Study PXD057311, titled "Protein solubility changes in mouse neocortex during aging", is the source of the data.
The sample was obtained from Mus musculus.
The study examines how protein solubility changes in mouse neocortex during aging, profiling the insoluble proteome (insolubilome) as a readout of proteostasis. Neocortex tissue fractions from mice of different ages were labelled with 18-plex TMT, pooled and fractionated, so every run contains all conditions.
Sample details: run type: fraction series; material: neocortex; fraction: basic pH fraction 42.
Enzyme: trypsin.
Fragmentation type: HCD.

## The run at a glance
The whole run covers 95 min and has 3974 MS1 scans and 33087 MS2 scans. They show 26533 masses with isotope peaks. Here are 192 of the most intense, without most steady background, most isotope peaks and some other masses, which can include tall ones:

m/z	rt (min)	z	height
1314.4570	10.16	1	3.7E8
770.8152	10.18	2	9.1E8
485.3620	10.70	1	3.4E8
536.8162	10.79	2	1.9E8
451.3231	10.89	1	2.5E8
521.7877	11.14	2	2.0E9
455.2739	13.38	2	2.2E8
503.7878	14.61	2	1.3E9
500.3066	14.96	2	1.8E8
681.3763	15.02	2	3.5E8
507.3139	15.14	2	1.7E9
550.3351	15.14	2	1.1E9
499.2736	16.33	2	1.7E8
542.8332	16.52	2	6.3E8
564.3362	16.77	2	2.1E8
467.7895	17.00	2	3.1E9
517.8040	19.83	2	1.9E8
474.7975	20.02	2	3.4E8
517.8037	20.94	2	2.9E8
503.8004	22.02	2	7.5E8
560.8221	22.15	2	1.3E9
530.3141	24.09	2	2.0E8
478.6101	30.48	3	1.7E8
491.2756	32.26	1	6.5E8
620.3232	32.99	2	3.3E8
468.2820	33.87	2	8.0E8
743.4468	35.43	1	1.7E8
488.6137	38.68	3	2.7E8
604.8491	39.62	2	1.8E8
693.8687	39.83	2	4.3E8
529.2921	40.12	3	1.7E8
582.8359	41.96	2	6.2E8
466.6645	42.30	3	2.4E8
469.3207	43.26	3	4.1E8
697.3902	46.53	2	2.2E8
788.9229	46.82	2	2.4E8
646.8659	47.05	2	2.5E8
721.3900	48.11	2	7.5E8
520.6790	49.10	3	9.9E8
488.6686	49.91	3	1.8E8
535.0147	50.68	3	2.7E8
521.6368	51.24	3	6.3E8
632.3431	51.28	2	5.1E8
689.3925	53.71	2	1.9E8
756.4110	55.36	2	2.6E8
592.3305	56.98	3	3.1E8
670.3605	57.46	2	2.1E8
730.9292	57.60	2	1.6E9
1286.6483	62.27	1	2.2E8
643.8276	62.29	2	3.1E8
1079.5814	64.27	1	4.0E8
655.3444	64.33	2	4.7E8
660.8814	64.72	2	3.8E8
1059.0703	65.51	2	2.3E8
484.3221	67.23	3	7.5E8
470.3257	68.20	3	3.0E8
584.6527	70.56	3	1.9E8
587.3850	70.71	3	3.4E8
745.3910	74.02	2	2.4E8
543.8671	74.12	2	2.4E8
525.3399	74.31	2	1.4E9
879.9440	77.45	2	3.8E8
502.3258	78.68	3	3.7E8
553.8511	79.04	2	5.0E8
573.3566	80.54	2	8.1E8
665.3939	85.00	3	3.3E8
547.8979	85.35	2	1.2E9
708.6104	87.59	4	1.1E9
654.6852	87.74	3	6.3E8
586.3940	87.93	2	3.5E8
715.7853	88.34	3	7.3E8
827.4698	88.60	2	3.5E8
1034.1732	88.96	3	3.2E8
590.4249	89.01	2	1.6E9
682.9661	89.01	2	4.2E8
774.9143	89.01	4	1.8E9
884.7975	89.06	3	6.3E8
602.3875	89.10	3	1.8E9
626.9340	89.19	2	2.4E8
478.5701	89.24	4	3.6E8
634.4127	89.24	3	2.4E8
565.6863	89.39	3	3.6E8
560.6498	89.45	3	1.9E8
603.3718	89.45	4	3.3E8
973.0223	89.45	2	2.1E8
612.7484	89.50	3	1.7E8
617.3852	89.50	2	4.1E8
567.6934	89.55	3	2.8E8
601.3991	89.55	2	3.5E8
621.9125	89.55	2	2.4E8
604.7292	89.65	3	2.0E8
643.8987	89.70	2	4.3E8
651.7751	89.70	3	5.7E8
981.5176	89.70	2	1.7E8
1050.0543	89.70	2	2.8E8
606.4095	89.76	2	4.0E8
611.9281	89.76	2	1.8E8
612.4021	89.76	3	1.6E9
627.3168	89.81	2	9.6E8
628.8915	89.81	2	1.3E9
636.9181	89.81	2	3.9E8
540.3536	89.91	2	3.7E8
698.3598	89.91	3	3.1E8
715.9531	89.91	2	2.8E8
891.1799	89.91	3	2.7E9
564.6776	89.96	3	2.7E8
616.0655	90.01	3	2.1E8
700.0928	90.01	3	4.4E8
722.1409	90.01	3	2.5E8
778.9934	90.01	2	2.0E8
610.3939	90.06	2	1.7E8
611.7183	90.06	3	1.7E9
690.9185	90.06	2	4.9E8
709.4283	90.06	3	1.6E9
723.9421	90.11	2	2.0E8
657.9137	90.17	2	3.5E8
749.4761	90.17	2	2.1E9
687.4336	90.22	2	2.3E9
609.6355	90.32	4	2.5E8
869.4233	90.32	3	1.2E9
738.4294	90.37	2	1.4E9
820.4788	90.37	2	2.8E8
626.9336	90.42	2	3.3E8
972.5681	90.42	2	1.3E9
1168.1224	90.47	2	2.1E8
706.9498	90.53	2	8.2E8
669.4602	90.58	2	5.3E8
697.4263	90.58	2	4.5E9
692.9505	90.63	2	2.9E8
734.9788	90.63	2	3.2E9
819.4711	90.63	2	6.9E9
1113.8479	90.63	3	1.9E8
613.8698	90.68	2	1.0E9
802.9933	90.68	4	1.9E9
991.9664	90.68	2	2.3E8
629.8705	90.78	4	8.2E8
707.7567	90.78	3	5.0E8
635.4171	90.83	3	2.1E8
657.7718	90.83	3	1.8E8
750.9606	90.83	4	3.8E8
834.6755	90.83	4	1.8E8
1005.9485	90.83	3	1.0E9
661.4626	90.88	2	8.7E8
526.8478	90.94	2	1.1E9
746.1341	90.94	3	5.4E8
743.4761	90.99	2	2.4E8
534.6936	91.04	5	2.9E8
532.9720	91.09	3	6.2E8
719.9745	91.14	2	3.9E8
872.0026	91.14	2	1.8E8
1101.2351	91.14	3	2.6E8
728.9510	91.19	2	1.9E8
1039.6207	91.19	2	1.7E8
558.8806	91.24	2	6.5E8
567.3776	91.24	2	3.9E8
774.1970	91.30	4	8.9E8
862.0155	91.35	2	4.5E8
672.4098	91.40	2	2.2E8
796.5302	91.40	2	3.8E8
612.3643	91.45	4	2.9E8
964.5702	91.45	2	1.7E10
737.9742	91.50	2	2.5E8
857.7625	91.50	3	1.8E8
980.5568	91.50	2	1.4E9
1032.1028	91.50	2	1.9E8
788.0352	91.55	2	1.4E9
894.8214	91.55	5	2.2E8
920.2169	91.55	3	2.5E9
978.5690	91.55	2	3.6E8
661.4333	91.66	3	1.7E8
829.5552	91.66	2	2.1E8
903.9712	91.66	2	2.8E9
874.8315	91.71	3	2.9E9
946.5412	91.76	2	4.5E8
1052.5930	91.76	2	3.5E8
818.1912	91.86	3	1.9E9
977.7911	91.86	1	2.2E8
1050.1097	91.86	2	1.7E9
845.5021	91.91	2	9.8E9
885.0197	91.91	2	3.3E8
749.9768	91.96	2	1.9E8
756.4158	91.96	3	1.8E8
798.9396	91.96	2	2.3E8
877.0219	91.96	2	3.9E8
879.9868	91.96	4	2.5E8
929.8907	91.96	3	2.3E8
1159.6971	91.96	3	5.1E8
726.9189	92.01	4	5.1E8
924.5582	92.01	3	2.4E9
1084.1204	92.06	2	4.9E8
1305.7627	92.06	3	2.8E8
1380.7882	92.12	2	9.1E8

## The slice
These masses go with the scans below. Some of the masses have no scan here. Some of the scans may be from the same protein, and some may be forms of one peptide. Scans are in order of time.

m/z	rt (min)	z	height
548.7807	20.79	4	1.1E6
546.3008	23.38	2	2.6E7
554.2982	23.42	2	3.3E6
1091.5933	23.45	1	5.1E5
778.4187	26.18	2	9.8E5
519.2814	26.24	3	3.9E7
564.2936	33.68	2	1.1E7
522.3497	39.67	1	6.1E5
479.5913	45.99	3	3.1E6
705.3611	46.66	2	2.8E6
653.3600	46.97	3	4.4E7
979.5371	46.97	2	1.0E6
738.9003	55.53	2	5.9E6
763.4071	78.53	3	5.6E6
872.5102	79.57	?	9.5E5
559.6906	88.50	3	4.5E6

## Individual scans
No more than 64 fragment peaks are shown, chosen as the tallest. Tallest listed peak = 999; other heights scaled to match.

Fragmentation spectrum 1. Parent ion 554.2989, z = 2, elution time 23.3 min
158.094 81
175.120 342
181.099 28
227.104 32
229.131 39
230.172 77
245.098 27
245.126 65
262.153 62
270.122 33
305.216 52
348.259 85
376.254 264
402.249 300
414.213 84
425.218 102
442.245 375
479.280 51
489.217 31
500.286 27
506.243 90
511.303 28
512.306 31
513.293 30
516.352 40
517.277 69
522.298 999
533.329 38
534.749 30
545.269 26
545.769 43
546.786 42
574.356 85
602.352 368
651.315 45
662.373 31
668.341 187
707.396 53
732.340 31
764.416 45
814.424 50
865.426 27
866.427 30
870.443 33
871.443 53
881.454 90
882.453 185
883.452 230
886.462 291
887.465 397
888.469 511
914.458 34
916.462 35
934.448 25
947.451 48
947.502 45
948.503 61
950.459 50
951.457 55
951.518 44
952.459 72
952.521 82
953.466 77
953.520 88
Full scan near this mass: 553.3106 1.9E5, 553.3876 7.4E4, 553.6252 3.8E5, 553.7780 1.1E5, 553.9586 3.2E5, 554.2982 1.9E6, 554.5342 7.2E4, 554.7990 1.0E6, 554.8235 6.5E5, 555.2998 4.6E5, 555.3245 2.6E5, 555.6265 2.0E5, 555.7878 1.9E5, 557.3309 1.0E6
Matches: {"[TMTpro]-APEPM[Oxidation]SR": "near certain"}
Peak assignments: y1-NH3 = 158.094 | y1 = 175.120 | y2-NH3 = 245.126 | y2 = 262.153 | whole tag = 305.216 | a1 = 348.259 | b1 = 376.254 | y4-CH4SO = 442.245 | y4-NH3 = 489.217 | y4 = 506.243 | parent-CH4SO^2+ = 522.298 | a3 = 574.356 | b3 = 602.352 | y6-CH4SO = 668.341 | y6 = 732.340

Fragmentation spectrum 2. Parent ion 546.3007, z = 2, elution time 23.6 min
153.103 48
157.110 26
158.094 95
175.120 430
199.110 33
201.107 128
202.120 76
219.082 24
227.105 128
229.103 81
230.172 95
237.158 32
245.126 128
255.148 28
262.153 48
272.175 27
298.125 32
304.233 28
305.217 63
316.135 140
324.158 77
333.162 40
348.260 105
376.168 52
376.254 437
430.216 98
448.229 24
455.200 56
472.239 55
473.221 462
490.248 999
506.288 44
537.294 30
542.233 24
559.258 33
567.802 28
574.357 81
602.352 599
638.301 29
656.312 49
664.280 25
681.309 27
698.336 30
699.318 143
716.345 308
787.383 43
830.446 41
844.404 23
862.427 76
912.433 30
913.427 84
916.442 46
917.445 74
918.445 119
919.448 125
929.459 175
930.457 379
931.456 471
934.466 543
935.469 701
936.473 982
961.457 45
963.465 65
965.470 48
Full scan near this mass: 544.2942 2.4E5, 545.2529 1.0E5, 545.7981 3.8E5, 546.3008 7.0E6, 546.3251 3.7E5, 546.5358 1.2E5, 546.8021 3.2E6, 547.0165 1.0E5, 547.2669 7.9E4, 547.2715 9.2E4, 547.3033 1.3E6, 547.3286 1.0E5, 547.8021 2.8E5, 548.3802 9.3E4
Compared with scan 1, the neutral mass is about 16.00 Da lighter. Shared peaks include that scan's b1, b3, y1 and y2. Shifted by that mass: that scan's y4 to 490.248, y6 to 716.345.
Matches: {"[TMTpro]-APEPMSR": "very likely"}
Peak assignments: y1-H2O = 157.110 | y1-NH3 = 158.094 | y1 = 175.120 | internal-PE-CO = 199.110 | internal-PM-CO = 201.107 | internal-MS = 219.082 | internal-PE = 227.105 | internal-PM = 229.103 | y2-NH3 = 245.126 | y2 = 262.153 | internal-PMS-H2O = 298.125 | whole tag = 305.217 | internal-PMS = 316.135 | internal-PEP = 324.158 | a1 = 348.260 | y3-NH3 = 376.168 | b1 = 376.254 | internal-PEPM = 455.200 | y4-H2O = 472.239 | y4-NH3 = 473.221 | y4 = 490.248 | parent-H2O^2+ = 537.294 | internal-PEPMS = 542.233 | a3 = 574.357 | b3 = 602.352 | y6-H2O = 698.336 | y6-NH3 = 699.318 | y6 = 716.345 | b5 = 830.446

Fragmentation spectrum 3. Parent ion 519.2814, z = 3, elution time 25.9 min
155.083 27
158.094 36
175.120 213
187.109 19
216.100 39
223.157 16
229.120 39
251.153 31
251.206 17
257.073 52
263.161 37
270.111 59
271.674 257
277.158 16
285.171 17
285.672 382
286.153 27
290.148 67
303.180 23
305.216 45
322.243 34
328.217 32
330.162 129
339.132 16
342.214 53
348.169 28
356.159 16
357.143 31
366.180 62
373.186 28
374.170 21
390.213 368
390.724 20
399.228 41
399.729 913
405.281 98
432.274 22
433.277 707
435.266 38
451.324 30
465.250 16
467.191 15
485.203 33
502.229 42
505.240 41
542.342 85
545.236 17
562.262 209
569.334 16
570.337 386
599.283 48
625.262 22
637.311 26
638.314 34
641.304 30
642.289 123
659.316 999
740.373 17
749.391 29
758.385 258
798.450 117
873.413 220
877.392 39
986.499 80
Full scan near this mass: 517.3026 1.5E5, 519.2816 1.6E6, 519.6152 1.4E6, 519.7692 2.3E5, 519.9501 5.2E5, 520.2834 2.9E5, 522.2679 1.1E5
Matches: {"[TMTpro]-QHLDVPGDSQR": "near certain"}
Peak assignments: internal-PG = 155.083 | y1-NH3 = 158.094 | y1 = 175.120 | internal-SQ = 216.100 | internal-HL-CO = 223.157 | internal-LD = 229.120 | internal-HL = 251.153 | internal-PGD = 270.111 | b2-NH3^2+ = 277.158 | y2-H2O = 285.171 | b2^2+ = 285.672 | y2-NH3 = 286.153 | y2 = 303.180 | whole tag = 305.216 | y6^2+ = 330.162 | b3^2+ = 342.214 | internal-PGDS = 357.143 | internal-HLD = 366.180 | y3-NH3 = 373.186 | y3 = 390.213 | b4-H2O^2+ = 390.724 | b4^2+ = 399.729 | a1 = 405.281 | b1 = 433.277 | internal-HLDV = 465.250 | internal-PGDSQ = 485.203 | y4 = 505.240 | a2 = 542.342 | y5-NH3 = 545.236 | y5 = 562.262 | b2 = 570.337 | y6-H2O = 641.304 | y6-NH3 = 642.289 | y6 = 659.316 | y7-H2O = 740.373 | y7 = 758.385 | b4 = 798.450 | y8 = 873.413 | y9 = 986.499

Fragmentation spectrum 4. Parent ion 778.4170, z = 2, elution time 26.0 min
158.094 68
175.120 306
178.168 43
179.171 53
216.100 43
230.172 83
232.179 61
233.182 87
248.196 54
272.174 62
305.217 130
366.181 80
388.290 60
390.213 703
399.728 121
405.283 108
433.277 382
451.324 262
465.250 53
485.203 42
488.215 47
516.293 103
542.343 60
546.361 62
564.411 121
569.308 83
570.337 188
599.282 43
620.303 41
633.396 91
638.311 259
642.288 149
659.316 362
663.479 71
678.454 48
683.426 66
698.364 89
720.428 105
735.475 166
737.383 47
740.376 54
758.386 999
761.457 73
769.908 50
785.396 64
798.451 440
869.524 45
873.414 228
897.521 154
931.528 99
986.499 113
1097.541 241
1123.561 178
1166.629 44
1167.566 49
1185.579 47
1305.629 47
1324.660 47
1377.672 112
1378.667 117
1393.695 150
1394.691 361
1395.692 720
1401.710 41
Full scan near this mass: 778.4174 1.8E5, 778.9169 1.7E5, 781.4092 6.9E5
Same neutral mass as scan 3, at another charge and at about the same time. Recurring here: that scan's b2, b4, y1, y3, y6, y7, y8 and y9.
Matches: {"[TMTpro]-QHLDVPGDSQR": "near certain"}
Peak assignments: y1-NH3 = 158.094 | y1 = 175.120 | internal-SQ = 216.100 | whole tag = 305.217 | internal-HLD = 366.181 | y3 = 390.213 | a1 = 405.283 | b1 = 433.277 | internal-HLDV = 465.250 | internal-PGDSQ = 485.203 | y4-NH3 = 488.215 | a2 = 542.343 | b2 = 570.337 | y6-NH3 = 642.288 | y6 = 659.316 | b3 = 683.426 | y7-H2O = 740.376 | y7 = 758.386 | parent-NH3^2+ = 769.908 | b4 = 798.451 | a5 = 869.524 | y8 = 873.414 | b5 = 897.521 | y9 = 986.499 | y10 = 1123.561 | b8 = 1166.629

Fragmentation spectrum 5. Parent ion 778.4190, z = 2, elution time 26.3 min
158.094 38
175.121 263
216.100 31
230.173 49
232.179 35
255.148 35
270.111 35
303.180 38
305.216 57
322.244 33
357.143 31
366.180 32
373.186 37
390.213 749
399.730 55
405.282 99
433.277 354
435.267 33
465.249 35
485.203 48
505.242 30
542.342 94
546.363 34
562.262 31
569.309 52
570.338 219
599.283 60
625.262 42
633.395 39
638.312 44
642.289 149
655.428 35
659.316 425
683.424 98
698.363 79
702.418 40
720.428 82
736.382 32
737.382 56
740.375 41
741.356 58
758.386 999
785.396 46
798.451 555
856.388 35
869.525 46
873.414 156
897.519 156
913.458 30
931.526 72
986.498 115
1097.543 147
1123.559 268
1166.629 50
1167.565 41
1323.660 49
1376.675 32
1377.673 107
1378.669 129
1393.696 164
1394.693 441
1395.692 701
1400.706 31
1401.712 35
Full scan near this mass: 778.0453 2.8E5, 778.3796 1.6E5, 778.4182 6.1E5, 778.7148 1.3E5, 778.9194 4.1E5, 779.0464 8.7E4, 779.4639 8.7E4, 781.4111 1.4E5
The same neutral mass as scan 3, at another charge and at about the same time. Recurring here: that scan's y2, y3, y4, y5, y6, y7, y8 and y9.
Matches: {"[TMTpro]-QHLDVPGDSQR": "near certain"}
Peak assignments: y1-NH3 = 158.094 | y1 = 175.121 | internal-SQ = 216.100 | internal-PGD = 270.111 | y2 = 303.180 | whole tag = 305.216 | internal-PGDS = 357.143 | internal-HLD = 366.180 | y3-NH3 = 373.186 | y3 = 390.213 | a1 = 405.282 | b1 = 433.277 | internal-HLDV = 465.249 | internal-PGDSQ = 485.203 | y4 = 505.242 | a2 = 542.342 | y5 = 562.262 | b2 = 570.338 | y6-NH3 = 642.289 | a3 = 655.428 | y6 = 659.316 | b3 = 683.424 | y7-H2O = 740.375 | y7-NH3 = 741.356 | y7 = 758.386 | b4 = 798.451 | y8-NH3 = 856.388 | a5 = 869.525 | y8 = 873.414 | b5 = 897.519 | y9 = 986.498 | y10 = 1123.559 | b8 = 1166.629

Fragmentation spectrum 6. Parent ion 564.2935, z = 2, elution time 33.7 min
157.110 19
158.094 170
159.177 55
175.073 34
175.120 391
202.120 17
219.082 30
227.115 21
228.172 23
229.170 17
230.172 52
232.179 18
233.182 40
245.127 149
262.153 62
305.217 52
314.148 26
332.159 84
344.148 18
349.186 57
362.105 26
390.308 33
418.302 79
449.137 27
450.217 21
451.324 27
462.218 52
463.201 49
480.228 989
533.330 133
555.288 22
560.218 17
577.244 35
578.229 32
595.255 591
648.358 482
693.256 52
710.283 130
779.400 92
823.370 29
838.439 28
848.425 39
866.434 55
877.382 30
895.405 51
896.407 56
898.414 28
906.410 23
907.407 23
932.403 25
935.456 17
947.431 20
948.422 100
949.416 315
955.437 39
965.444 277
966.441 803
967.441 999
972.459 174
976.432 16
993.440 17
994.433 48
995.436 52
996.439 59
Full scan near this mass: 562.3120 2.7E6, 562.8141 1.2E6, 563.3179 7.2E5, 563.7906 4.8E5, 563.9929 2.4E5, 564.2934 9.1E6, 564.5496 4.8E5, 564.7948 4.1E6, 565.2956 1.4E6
Matches: {"[TMTpro]-IDDMSSR": "near certain"}
Peak assignments: y1-H2O = 157.110 | y1-NH3 = 158.094 | internal-SS = 175.073 | y1 = 175.120 | internal-MS = 219.082 | y2-NH3 = 245.127 | y2 = 262.153 | whole tag = 305.217 | y3-NH3 = 332.159 | y3 = 349.186 | internal-DDM = 362.105 | a1 = 390.308 | b1 = 418.302 | internal-DDMS = 449.137 | y4-H2O = 462.218 | y4-NH3 = 463.201 | y4 = 480.228 | b2 = 533.330 | parent-H2O^2+ = 555.288 | y5-H2O = 577.244 | y5-NH3 = 578.229 | y5 = 595.255 | b3 = 648.358 | y6-NH3 = 693.256 | y6 = 710.283 | b4 = 779.400 | a5 = 838.439 | b5-H2O = 848.425 | b5 = 866.434 | b6-H2O = 935.456

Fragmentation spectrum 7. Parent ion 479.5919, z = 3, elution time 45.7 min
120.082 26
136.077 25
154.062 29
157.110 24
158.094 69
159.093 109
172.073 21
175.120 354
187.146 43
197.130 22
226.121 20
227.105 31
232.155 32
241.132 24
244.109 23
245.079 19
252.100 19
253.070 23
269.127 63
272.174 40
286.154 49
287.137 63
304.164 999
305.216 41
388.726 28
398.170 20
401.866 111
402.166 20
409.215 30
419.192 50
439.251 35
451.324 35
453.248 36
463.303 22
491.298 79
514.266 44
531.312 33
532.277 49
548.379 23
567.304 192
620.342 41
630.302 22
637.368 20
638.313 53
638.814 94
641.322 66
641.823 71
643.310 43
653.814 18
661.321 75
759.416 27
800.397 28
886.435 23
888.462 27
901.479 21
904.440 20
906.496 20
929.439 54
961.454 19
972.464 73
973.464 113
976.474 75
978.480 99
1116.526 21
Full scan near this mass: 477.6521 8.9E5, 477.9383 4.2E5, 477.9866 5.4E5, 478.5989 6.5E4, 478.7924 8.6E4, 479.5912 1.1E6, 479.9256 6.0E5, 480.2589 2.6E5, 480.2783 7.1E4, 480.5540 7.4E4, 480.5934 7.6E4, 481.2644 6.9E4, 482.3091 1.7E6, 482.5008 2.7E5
Matches: {"[TMTpro]-WEREIDER": "near certain"}
Peak assignments: y1-H2O = 157.110 | y1-NH3 = 158.094 | imm W = 159.093 | y1 = 175.120 | internal-DE = 245.079 | y2-H2O = 286.154 | y2-NH3 = 287.137 | y2 = 304.164 | whole tag = 305.216 | b3^2+ = 388.726 | y3-NH3 = 402.166 | y6^2+ = 409.215 | y3 = 419.192 | b4^2+ = 453.248 | a1 = 463.303 | b1 = 491.298 | y4-H2O = 514.266 | y4 = 532.277 | b6^2+ = 567.304 | b2 = 620.342 | y5-H2O = 643.310 | y5 = 661.321 | b3-NH3 = 759.416 | y6-NH3 = 800.397 | b4-NH3 = 888.462 | y7-NH3 = 929.439

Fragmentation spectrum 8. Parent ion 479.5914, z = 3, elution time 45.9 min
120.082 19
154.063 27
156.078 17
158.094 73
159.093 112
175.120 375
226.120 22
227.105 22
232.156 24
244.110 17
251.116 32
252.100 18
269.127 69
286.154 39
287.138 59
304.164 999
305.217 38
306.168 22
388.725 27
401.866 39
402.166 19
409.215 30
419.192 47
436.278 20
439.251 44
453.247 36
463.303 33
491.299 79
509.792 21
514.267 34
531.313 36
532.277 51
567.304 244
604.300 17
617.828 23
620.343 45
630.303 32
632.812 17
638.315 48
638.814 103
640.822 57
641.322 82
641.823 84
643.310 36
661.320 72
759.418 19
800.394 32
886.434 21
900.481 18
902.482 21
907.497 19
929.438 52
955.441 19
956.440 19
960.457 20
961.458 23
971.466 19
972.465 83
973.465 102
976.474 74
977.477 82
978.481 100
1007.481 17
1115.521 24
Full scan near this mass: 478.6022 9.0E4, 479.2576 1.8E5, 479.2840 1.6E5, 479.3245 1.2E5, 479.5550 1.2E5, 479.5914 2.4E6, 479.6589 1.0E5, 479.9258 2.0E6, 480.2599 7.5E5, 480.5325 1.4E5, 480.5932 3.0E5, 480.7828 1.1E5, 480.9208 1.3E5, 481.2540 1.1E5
Same precursor as scan 7 and at about the same time. The peaks in common include that scan's b4^2+, b6^2+, y1, y2, y3, y4, y5 and y6^2+.
Matches: {"[TMTpro]-WEREIDER": "near certain"}
Peak assignments: y1-NH3 = 158.094 | imm W = 159.093 | y1 = 175.120 | y2-H2O = 286.154 | y2-NH3 = 287.138 | y2 = 304.164 | whole tag = 305.217 | b3^2+ = 388.725 | y3-NH3 = 402.166 | y6^2+ = 409.215 | y3 = 419.192 | b4^2+ = 453.247 | a1 = 463.303 | b1 = 491.299 | b5^2+ = 509.792 | y4-H2O = 514.267 | y4 = 532.277 | b6^2+ = 567.304 | b2 = 620.343 | y5-H2O = 643.310 | y5 = 661.320 | b3-NH3 = 759.418 | y6-NH3 = 800.394 | y7-NH3 = 929.438

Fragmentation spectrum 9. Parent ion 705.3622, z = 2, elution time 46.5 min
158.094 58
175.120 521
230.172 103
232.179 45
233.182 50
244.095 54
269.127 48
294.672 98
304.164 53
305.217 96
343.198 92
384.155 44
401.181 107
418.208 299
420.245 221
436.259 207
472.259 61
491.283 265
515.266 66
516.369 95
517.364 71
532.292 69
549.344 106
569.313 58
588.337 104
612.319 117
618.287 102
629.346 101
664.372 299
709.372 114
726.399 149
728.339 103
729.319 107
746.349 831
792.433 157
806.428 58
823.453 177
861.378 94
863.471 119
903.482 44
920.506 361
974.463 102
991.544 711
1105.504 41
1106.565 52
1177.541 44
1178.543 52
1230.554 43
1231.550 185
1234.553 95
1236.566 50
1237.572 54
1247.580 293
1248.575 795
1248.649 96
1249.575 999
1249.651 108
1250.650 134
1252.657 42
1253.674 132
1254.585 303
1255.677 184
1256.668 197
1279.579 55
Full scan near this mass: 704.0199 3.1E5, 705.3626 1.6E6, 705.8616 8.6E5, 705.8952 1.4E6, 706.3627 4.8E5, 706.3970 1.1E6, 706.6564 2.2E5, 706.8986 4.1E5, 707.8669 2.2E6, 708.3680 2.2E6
Matches: {"[TMTpro]-MLDQAENER": "near certain"}
Peak assignments: y1-NH3 = 158.094 | y1 = 175.120 | y2 = 304.164 | whole tag = 305.217 | y3-NH3 = 401.181 | y3 = 418.208 | b1 = 436.259 | b2 = 549.344 | y5 = 618.287 | b3 = 664.372 | y6-H2O = 728.339 | y6-NH3 = 729.319 | y6 = 746.349 | b4 = 792.433 | y7 = 861.378 | b5 = 863.471 | y8 = 974.463 | b7 = 1106.565
Looks chimeric with: [TMTpro]-DAPPPPPPYR, 2+, precursor 705.90. Ions: b2 = 491.283 | y4 = 532.292 | b3 = 588.337 | y5 = 629.346 | y6 = 726.399 | y7 = 823.453 | y8 = 920.506 | y9 = 991.544

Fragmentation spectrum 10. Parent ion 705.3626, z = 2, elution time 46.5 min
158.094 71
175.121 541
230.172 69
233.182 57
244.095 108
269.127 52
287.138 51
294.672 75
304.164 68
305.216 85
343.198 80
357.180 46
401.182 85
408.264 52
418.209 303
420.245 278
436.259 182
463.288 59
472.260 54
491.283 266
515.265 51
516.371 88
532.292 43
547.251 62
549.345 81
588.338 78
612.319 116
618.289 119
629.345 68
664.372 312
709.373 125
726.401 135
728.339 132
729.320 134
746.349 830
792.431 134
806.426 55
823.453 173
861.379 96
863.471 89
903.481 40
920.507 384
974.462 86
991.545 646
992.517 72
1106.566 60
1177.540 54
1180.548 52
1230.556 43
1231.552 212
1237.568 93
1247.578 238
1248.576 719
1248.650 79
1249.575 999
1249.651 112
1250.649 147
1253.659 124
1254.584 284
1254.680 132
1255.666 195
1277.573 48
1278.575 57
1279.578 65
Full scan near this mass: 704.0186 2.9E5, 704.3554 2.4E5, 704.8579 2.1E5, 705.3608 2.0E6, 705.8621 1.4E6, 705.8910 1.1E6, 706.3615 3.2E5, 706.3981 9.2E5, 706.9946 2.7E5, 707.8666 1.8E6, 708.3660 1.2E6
The same precursor as scan 9 and at about the same time. The peaks in common include that scan's b7, y1, y2, y3, y5, y6, y7 and y8.
Matches: {"[TMTpro]-MLDQAENER": "near certain"}
Peak assignments: y1-NH3 = 158.094 | y1 = 175.121 | y2-NH3 = 287.138 | y2 = 304.164 | whole tag = 305.216 | internal-LDQ = 357.180 | y3-NH3 = 401.182 | a1 = 408.264 | y3 = 418.209 | b1 = 436.259 | y4 = 547.251 | b2 = 549.345 | y5 = 618.289 | b3 = 664.372 | y6-H2O = 728.339 | y6-NH3 = 729.320 | y6 = 746.349 | b4 = 792.431 | y7 = 861.379 | b5 = 863.471 | y8 = 974.462 | b6 = 992.517 | b7 = 1106.566
Looks chimeric with: [TMTpro]-DAPPPPPPYR, 2+, precursor 705.90. Ions: b2 = 491.283 | y4 = 532.292 | b3 = 588.338 | y5 = 629.345 | y6 = 726.401 | y7 = 823.453 | y8 = 920.507 | y9 = 991.545

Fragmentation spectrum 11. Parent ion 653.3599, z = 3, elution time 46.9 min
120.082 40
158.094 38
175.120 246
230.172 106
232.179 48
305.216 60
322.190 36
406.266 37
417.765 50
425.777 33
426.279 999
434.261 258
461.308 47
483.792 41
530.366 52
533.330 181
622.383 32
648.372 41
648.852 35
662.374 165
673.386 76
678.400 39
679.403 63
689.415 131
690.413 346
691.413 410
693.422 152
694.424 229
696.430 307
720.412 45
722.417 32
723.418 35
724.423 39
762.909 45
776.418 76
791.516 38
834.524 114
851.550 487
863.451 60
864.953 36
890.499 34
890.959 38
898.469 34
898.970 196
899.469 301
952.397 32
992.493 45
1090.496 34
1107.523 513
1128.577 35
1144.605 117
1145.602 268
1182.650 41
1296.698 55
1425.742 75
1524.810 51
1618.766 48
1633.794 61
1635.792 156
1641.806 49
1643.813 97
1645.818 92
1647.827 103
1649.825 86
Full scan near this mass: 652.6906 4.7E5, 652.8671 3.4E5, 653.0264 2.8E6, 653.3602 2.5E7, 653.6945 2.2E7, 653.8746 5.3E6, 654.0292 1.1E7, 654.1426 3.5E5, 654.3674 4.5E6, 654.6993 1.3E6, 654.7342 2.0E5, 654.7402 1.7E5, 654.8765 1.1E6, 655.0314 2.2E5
Matches: {"[TMTpro]-EVENSEDPK[TMTpro]FR": "near certain"}
Peak assignments: imm F = 120.082 | y1-NH3 = 158.094 | y1 = 175.120 | whole tag = 305.216 | y2 = 322.190 | a1 = 406.266 | y4-NH3^2+ = 417.765 | y4^2+ = 426.279 | b1 = 434.261 | y5^2+ = 483.792 | internal-PK[TMTpro] = 530.366 | b2 = 533.330 | y8^2+ = 648.852 | b3 = 662.374 | y10^2+ = 762.909 | b4 = 776.418 | y4-NH3 = 834.524 | y4 = 851.550 | b5 = 863.451 | b6 = 992.493 | b7-NH3 = 1090.496 | b7 = 1107.523 | y7 = 1182.650 | y8 = 1296.698 | y9 = 1425.742 | y10 = 1524.810

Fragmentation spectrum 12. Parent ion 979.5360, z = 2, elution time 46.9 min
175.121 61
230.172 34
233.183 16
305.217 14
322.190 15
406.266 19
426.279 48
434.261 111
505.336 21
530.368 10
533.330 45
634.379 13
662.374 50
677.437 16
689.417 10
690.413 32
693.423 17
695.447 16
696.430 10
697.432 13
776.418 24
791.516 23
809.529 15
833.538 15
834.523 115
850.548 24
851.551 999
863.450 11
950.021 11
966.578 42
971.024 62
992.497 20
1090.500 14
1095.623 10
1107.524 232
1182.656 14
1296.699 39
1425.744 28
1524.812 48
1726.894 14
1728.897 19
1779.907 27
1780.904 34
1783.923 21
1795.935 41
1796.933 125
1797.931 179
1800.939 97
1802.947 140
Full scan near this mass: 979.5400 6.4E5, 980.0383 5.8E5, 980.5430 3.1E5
Same neutral mass as scan 11, at another charge and at about the same time. Shared peaks include scan 11's b7, y1, y2, y4, y7, y8, y9 and y10.
Matches: {"[TMTpro]-EVENSEDPK[TMTpro]FR": "near certain"}
Peak assignments: y1 = 175.121 | whole tag = 305.217 | y2 = 322.190 | a1 = 406.266 | b1 = 434.261 | a2 = 505.336 | internal-PK[TMTpro] = 530.368 | b2 = 533.330 | a3 = 634.379 | b3 = 662.374 | internal-PK[TMTpro]F = 677.437 | b4 = 776.418 | y4-H2O = 833.538 | y4-NH3 = 834.523 | y4 = 851.551 | b5 = 863.450 | y5 = 966.578 | parent-NH3^2+ = 971.024 | b6 = 992.497 | b7-NH3 = 1090.500 | y6 = 1095.623 | b7 = 1107.524 | y7 = 1182.656 | y8 = 1296.699 | y9 = 1425.744 | y10 = 1524.812

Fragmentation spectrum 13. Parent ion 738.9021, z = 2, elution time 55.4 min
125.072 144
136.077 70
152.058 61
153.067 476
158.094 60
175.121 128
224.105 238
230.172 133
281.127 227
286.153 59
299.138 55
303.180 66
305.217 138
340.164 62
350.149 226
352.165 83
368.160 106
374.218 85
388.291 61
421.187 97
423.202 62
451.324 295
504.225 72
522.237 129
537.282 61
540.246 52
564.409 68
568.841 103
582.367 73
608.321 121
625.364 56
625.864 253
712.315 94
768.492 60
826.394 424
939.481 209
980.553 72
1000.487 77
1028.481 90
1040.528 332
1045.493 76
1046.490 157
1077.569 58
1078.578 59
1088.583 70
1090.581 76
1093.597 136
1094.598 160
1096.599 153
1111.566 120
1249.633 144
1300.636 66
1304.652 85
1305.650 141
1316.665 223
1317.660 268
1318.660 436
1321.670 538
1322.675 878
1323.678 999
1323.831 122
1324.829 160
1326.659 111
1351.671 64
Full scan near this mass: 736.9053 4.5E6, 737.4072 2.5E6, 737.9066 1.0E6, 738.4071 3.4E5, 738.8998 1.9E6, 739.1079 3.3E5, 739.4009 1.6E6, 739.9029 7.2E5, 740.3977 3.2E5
Matches: {"[Acetyl]-ADNPRDAMLK[TMTpro]": "toss-up"}
Peak assignments: whole tag = 305.217 | y1 = 451.324 | y2 = 564.409

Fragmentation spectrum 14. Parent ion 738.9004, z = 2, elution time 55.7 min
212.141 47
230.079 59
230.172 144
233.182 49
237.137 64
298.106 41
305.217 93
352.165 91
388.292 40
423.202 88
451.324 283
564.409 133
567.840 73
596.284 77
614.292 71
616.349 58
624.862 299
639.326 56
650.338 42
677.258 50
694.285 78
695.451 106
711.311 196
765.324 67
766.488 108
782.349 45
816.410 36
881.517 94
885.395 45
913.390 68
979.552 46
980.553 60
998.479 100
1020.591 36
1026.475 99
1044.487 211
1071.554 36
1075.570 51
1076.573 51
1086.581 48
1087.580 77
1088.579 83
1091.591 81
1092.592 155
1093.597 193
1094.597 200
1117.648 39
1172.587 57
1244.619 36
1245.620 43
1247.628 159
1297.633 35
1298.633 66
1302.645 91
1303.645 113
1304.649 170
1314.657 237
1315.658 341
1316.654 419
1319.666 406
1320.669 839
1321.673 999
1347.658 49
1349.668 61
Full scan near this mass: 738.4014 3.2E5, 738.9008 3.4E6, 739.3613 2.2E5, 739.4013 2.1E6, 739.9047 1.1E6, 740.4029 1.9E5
Matches: {"[Acetyl]-ADNPRDAMLK[TMTpro]": "near certain"}
Peak assignments: whole tag = 305.217 | y1 = 451.324 | y2 = 564.409 | y7^2+ = 567.840 | b5 = 596.284 | y8-NH3^2+ = 616.349 | y8^2+ = 624.862 | b6-NH3 = 694.285 | y3 = 695.451 | b6 = 711.311 | b7-NH3 = 765.324 | y4 = 766.488 | b7 = 782.349 | y5 = 881.517 | a8 = 885.395 | b8 = 913.390 | a9 = 998.479 | y6-NH3 = 1020.591 | b9 = 1026.475 | y7-NH3 = 1117.648

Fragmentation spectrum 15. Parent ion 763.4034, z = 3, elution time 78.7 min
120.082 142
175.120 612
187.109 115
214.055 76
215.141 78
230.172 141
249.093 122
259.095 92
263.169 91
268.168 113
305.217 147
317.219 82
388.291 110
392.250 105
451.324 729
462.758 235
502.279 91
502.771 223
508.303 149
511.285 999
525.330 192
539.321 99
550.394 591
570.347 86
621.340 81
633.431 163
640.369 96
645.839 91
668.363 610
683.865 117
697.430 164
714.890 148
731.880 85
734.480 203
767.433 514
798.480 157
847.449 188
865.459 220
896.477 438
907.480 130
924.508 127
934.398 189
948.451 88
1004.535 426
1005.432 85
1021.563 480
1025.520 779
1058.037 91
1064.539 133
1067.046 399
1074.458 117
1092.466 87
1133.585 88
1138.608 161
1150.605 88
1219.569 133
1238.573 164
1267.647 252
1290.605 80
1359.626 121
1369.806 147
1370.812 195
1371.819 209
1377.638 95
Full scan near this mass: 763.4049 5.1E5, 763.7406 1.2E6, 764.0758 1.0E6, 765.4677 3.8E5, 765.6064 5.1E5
Matches: {"[TMTpro]-SFEVEEIEPPNSTPPRR": "near certain"}
Peak assignments: imm F = 120.082 | y1 = 175.120 | internal-EE = 259.095 | y4^2+ = 263.169 | whole tag = 305.217 | b1 = 392.250 | y8^2+ = 462.758 | y9-H2O^2+ = 502.279 | y9-NH3^2+ = 502.771 | y4-NH3 = 508.303 | y9^2+ = 511.285 | y4 = 525.330 | b2 = 539.321 | a3 = 640.369 | b3 = 668.363 | b4 = 767.433 | b5 = 896.477 | y8-NH3 = 907.480 | y8 = 924.508 | y9-NH3 = 1004.535 | y9 = 1021.563 | b6 = 1025.520 | y10-NH3 = 1133.585 | b7 = 1138.608 | y10 = 1150.605 | b8 = 1267.647

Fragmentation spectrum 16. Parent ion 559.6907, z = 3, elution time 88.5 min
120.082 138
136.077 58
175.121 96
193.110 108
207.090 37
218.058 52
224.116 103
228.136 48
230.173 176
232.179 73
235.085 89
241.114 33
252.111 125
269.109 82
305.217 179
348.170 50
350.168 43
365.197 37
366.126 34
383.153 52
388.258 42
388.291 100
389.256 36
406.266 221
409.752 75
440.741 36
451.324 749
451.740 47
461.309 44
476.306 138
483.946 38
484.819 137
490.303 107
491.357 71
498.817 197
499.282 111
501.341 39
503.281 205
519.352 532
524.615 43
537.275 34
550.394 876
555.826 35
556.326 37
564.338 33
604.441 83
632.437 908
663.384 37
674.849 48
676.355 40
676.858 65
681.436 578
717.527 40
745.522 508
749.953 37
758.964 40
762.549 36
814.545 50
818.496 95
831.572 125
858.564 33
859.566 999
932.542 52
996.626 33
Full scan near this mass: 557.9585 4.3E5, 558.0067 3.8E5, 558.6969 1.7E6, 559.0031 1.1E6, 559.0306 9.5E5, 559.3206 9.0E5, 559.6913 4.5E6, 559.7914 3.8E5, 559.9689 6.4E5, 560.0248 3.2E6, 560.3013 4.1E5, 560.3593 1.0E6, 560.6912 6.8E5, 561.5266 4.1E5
Matches: {"[TMTpro]-TLLLNHMVK[TMTpro]": "near certain"}
Peak assignments: internal-NH-CO = 224.116 | internal-LN = 228.136 | internal-HM-CO = 241.114 | internal-NH = 252.111 | internal-HM = 269.109 | whole tag = 305.217 | internal-LNH = 365.197 | internal-NHM = 383.153 | b1 = 406.266 | y4^2+ = 409.752 | y1 = 451.324 | b6-NH3^2+ = 490.303 | a2 = 491.357 | b6^2+ = 498.817 | b2-H2O = 501.341 | b2 = 519.352 | y2 = 550.394 | b7-NH3^2+ = 555.826 | b7-NH3^2+ isotope = 556.326 | b7^2+ = 564.338 | a3 = 604.441 | b3 = 632.437 | y3 = 681.436 | a4 = 717.527 | b4 = 745.522 | y4 = 818.496 | a5 = 831.572 | b5 = 859.566 | y5 = 932.542 | b6 = 996.626

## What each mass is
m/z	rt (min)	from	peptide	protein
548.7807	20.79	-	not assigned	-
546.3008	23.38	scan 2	[TMTpro]-APEPMSR	Septin9
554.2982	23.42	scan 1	[TMTpro]-APEPM[Oxidation]SR	Septin9
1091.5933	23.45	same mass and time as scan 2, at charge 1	[TMTpro]-APEPMSR	Septin9
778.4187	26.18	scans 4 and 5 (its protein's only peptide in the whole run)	[TMTpro]-QHLDVPGDSQR	Sorbs2 (rests on one peptide)
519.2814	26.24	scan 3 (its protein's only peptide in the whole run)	[TMTpro]-QHLDVPGDSQR	Sorbs2 (rests on one peptide)
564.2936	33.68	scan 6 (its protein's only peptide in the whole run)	[TMTpro]-IDDMSSR	Hsbp1 (rests on one peptide)
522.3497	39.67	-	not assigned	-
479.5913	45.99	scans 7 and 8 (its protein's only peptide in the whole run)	[TMTpro]-WEREIDER	Sf3b1 (rests on one peptide)
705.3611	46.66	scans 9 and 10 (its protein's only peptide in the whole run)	[TMTpro]-MLDQAENER	Zrsr2-ps1 (rests on one peptide)
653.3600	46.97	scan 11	[TMTpro]-EVENSEDPK[TMTpro]FR	Vcl
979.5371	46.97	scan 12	[TMTpro]-EVENSEDPK[TMTpro]FR	Vcl
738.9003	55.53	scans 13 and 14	[Acetyl]-ADNPRDAMLK[TMTpro]	Septin9
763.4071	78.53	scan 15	[TMTpro]-SFEVEEIEPPNSTPPRR	Septin9
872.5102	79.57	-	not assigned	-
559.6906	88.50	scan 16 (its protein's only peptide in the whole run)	[TMTpro]-TLLLNHMVK[TMTpro]	Tgfbi (rests on one peptide)

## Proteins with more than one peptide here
- Scans 1, 2, 14 and 15: 3 peptides of Septin-9 (Septin9, Q80UG5). These scans cover residues 30-46, 100-106 and 251-260 of its 583 residues. Scan 13 may belong here too.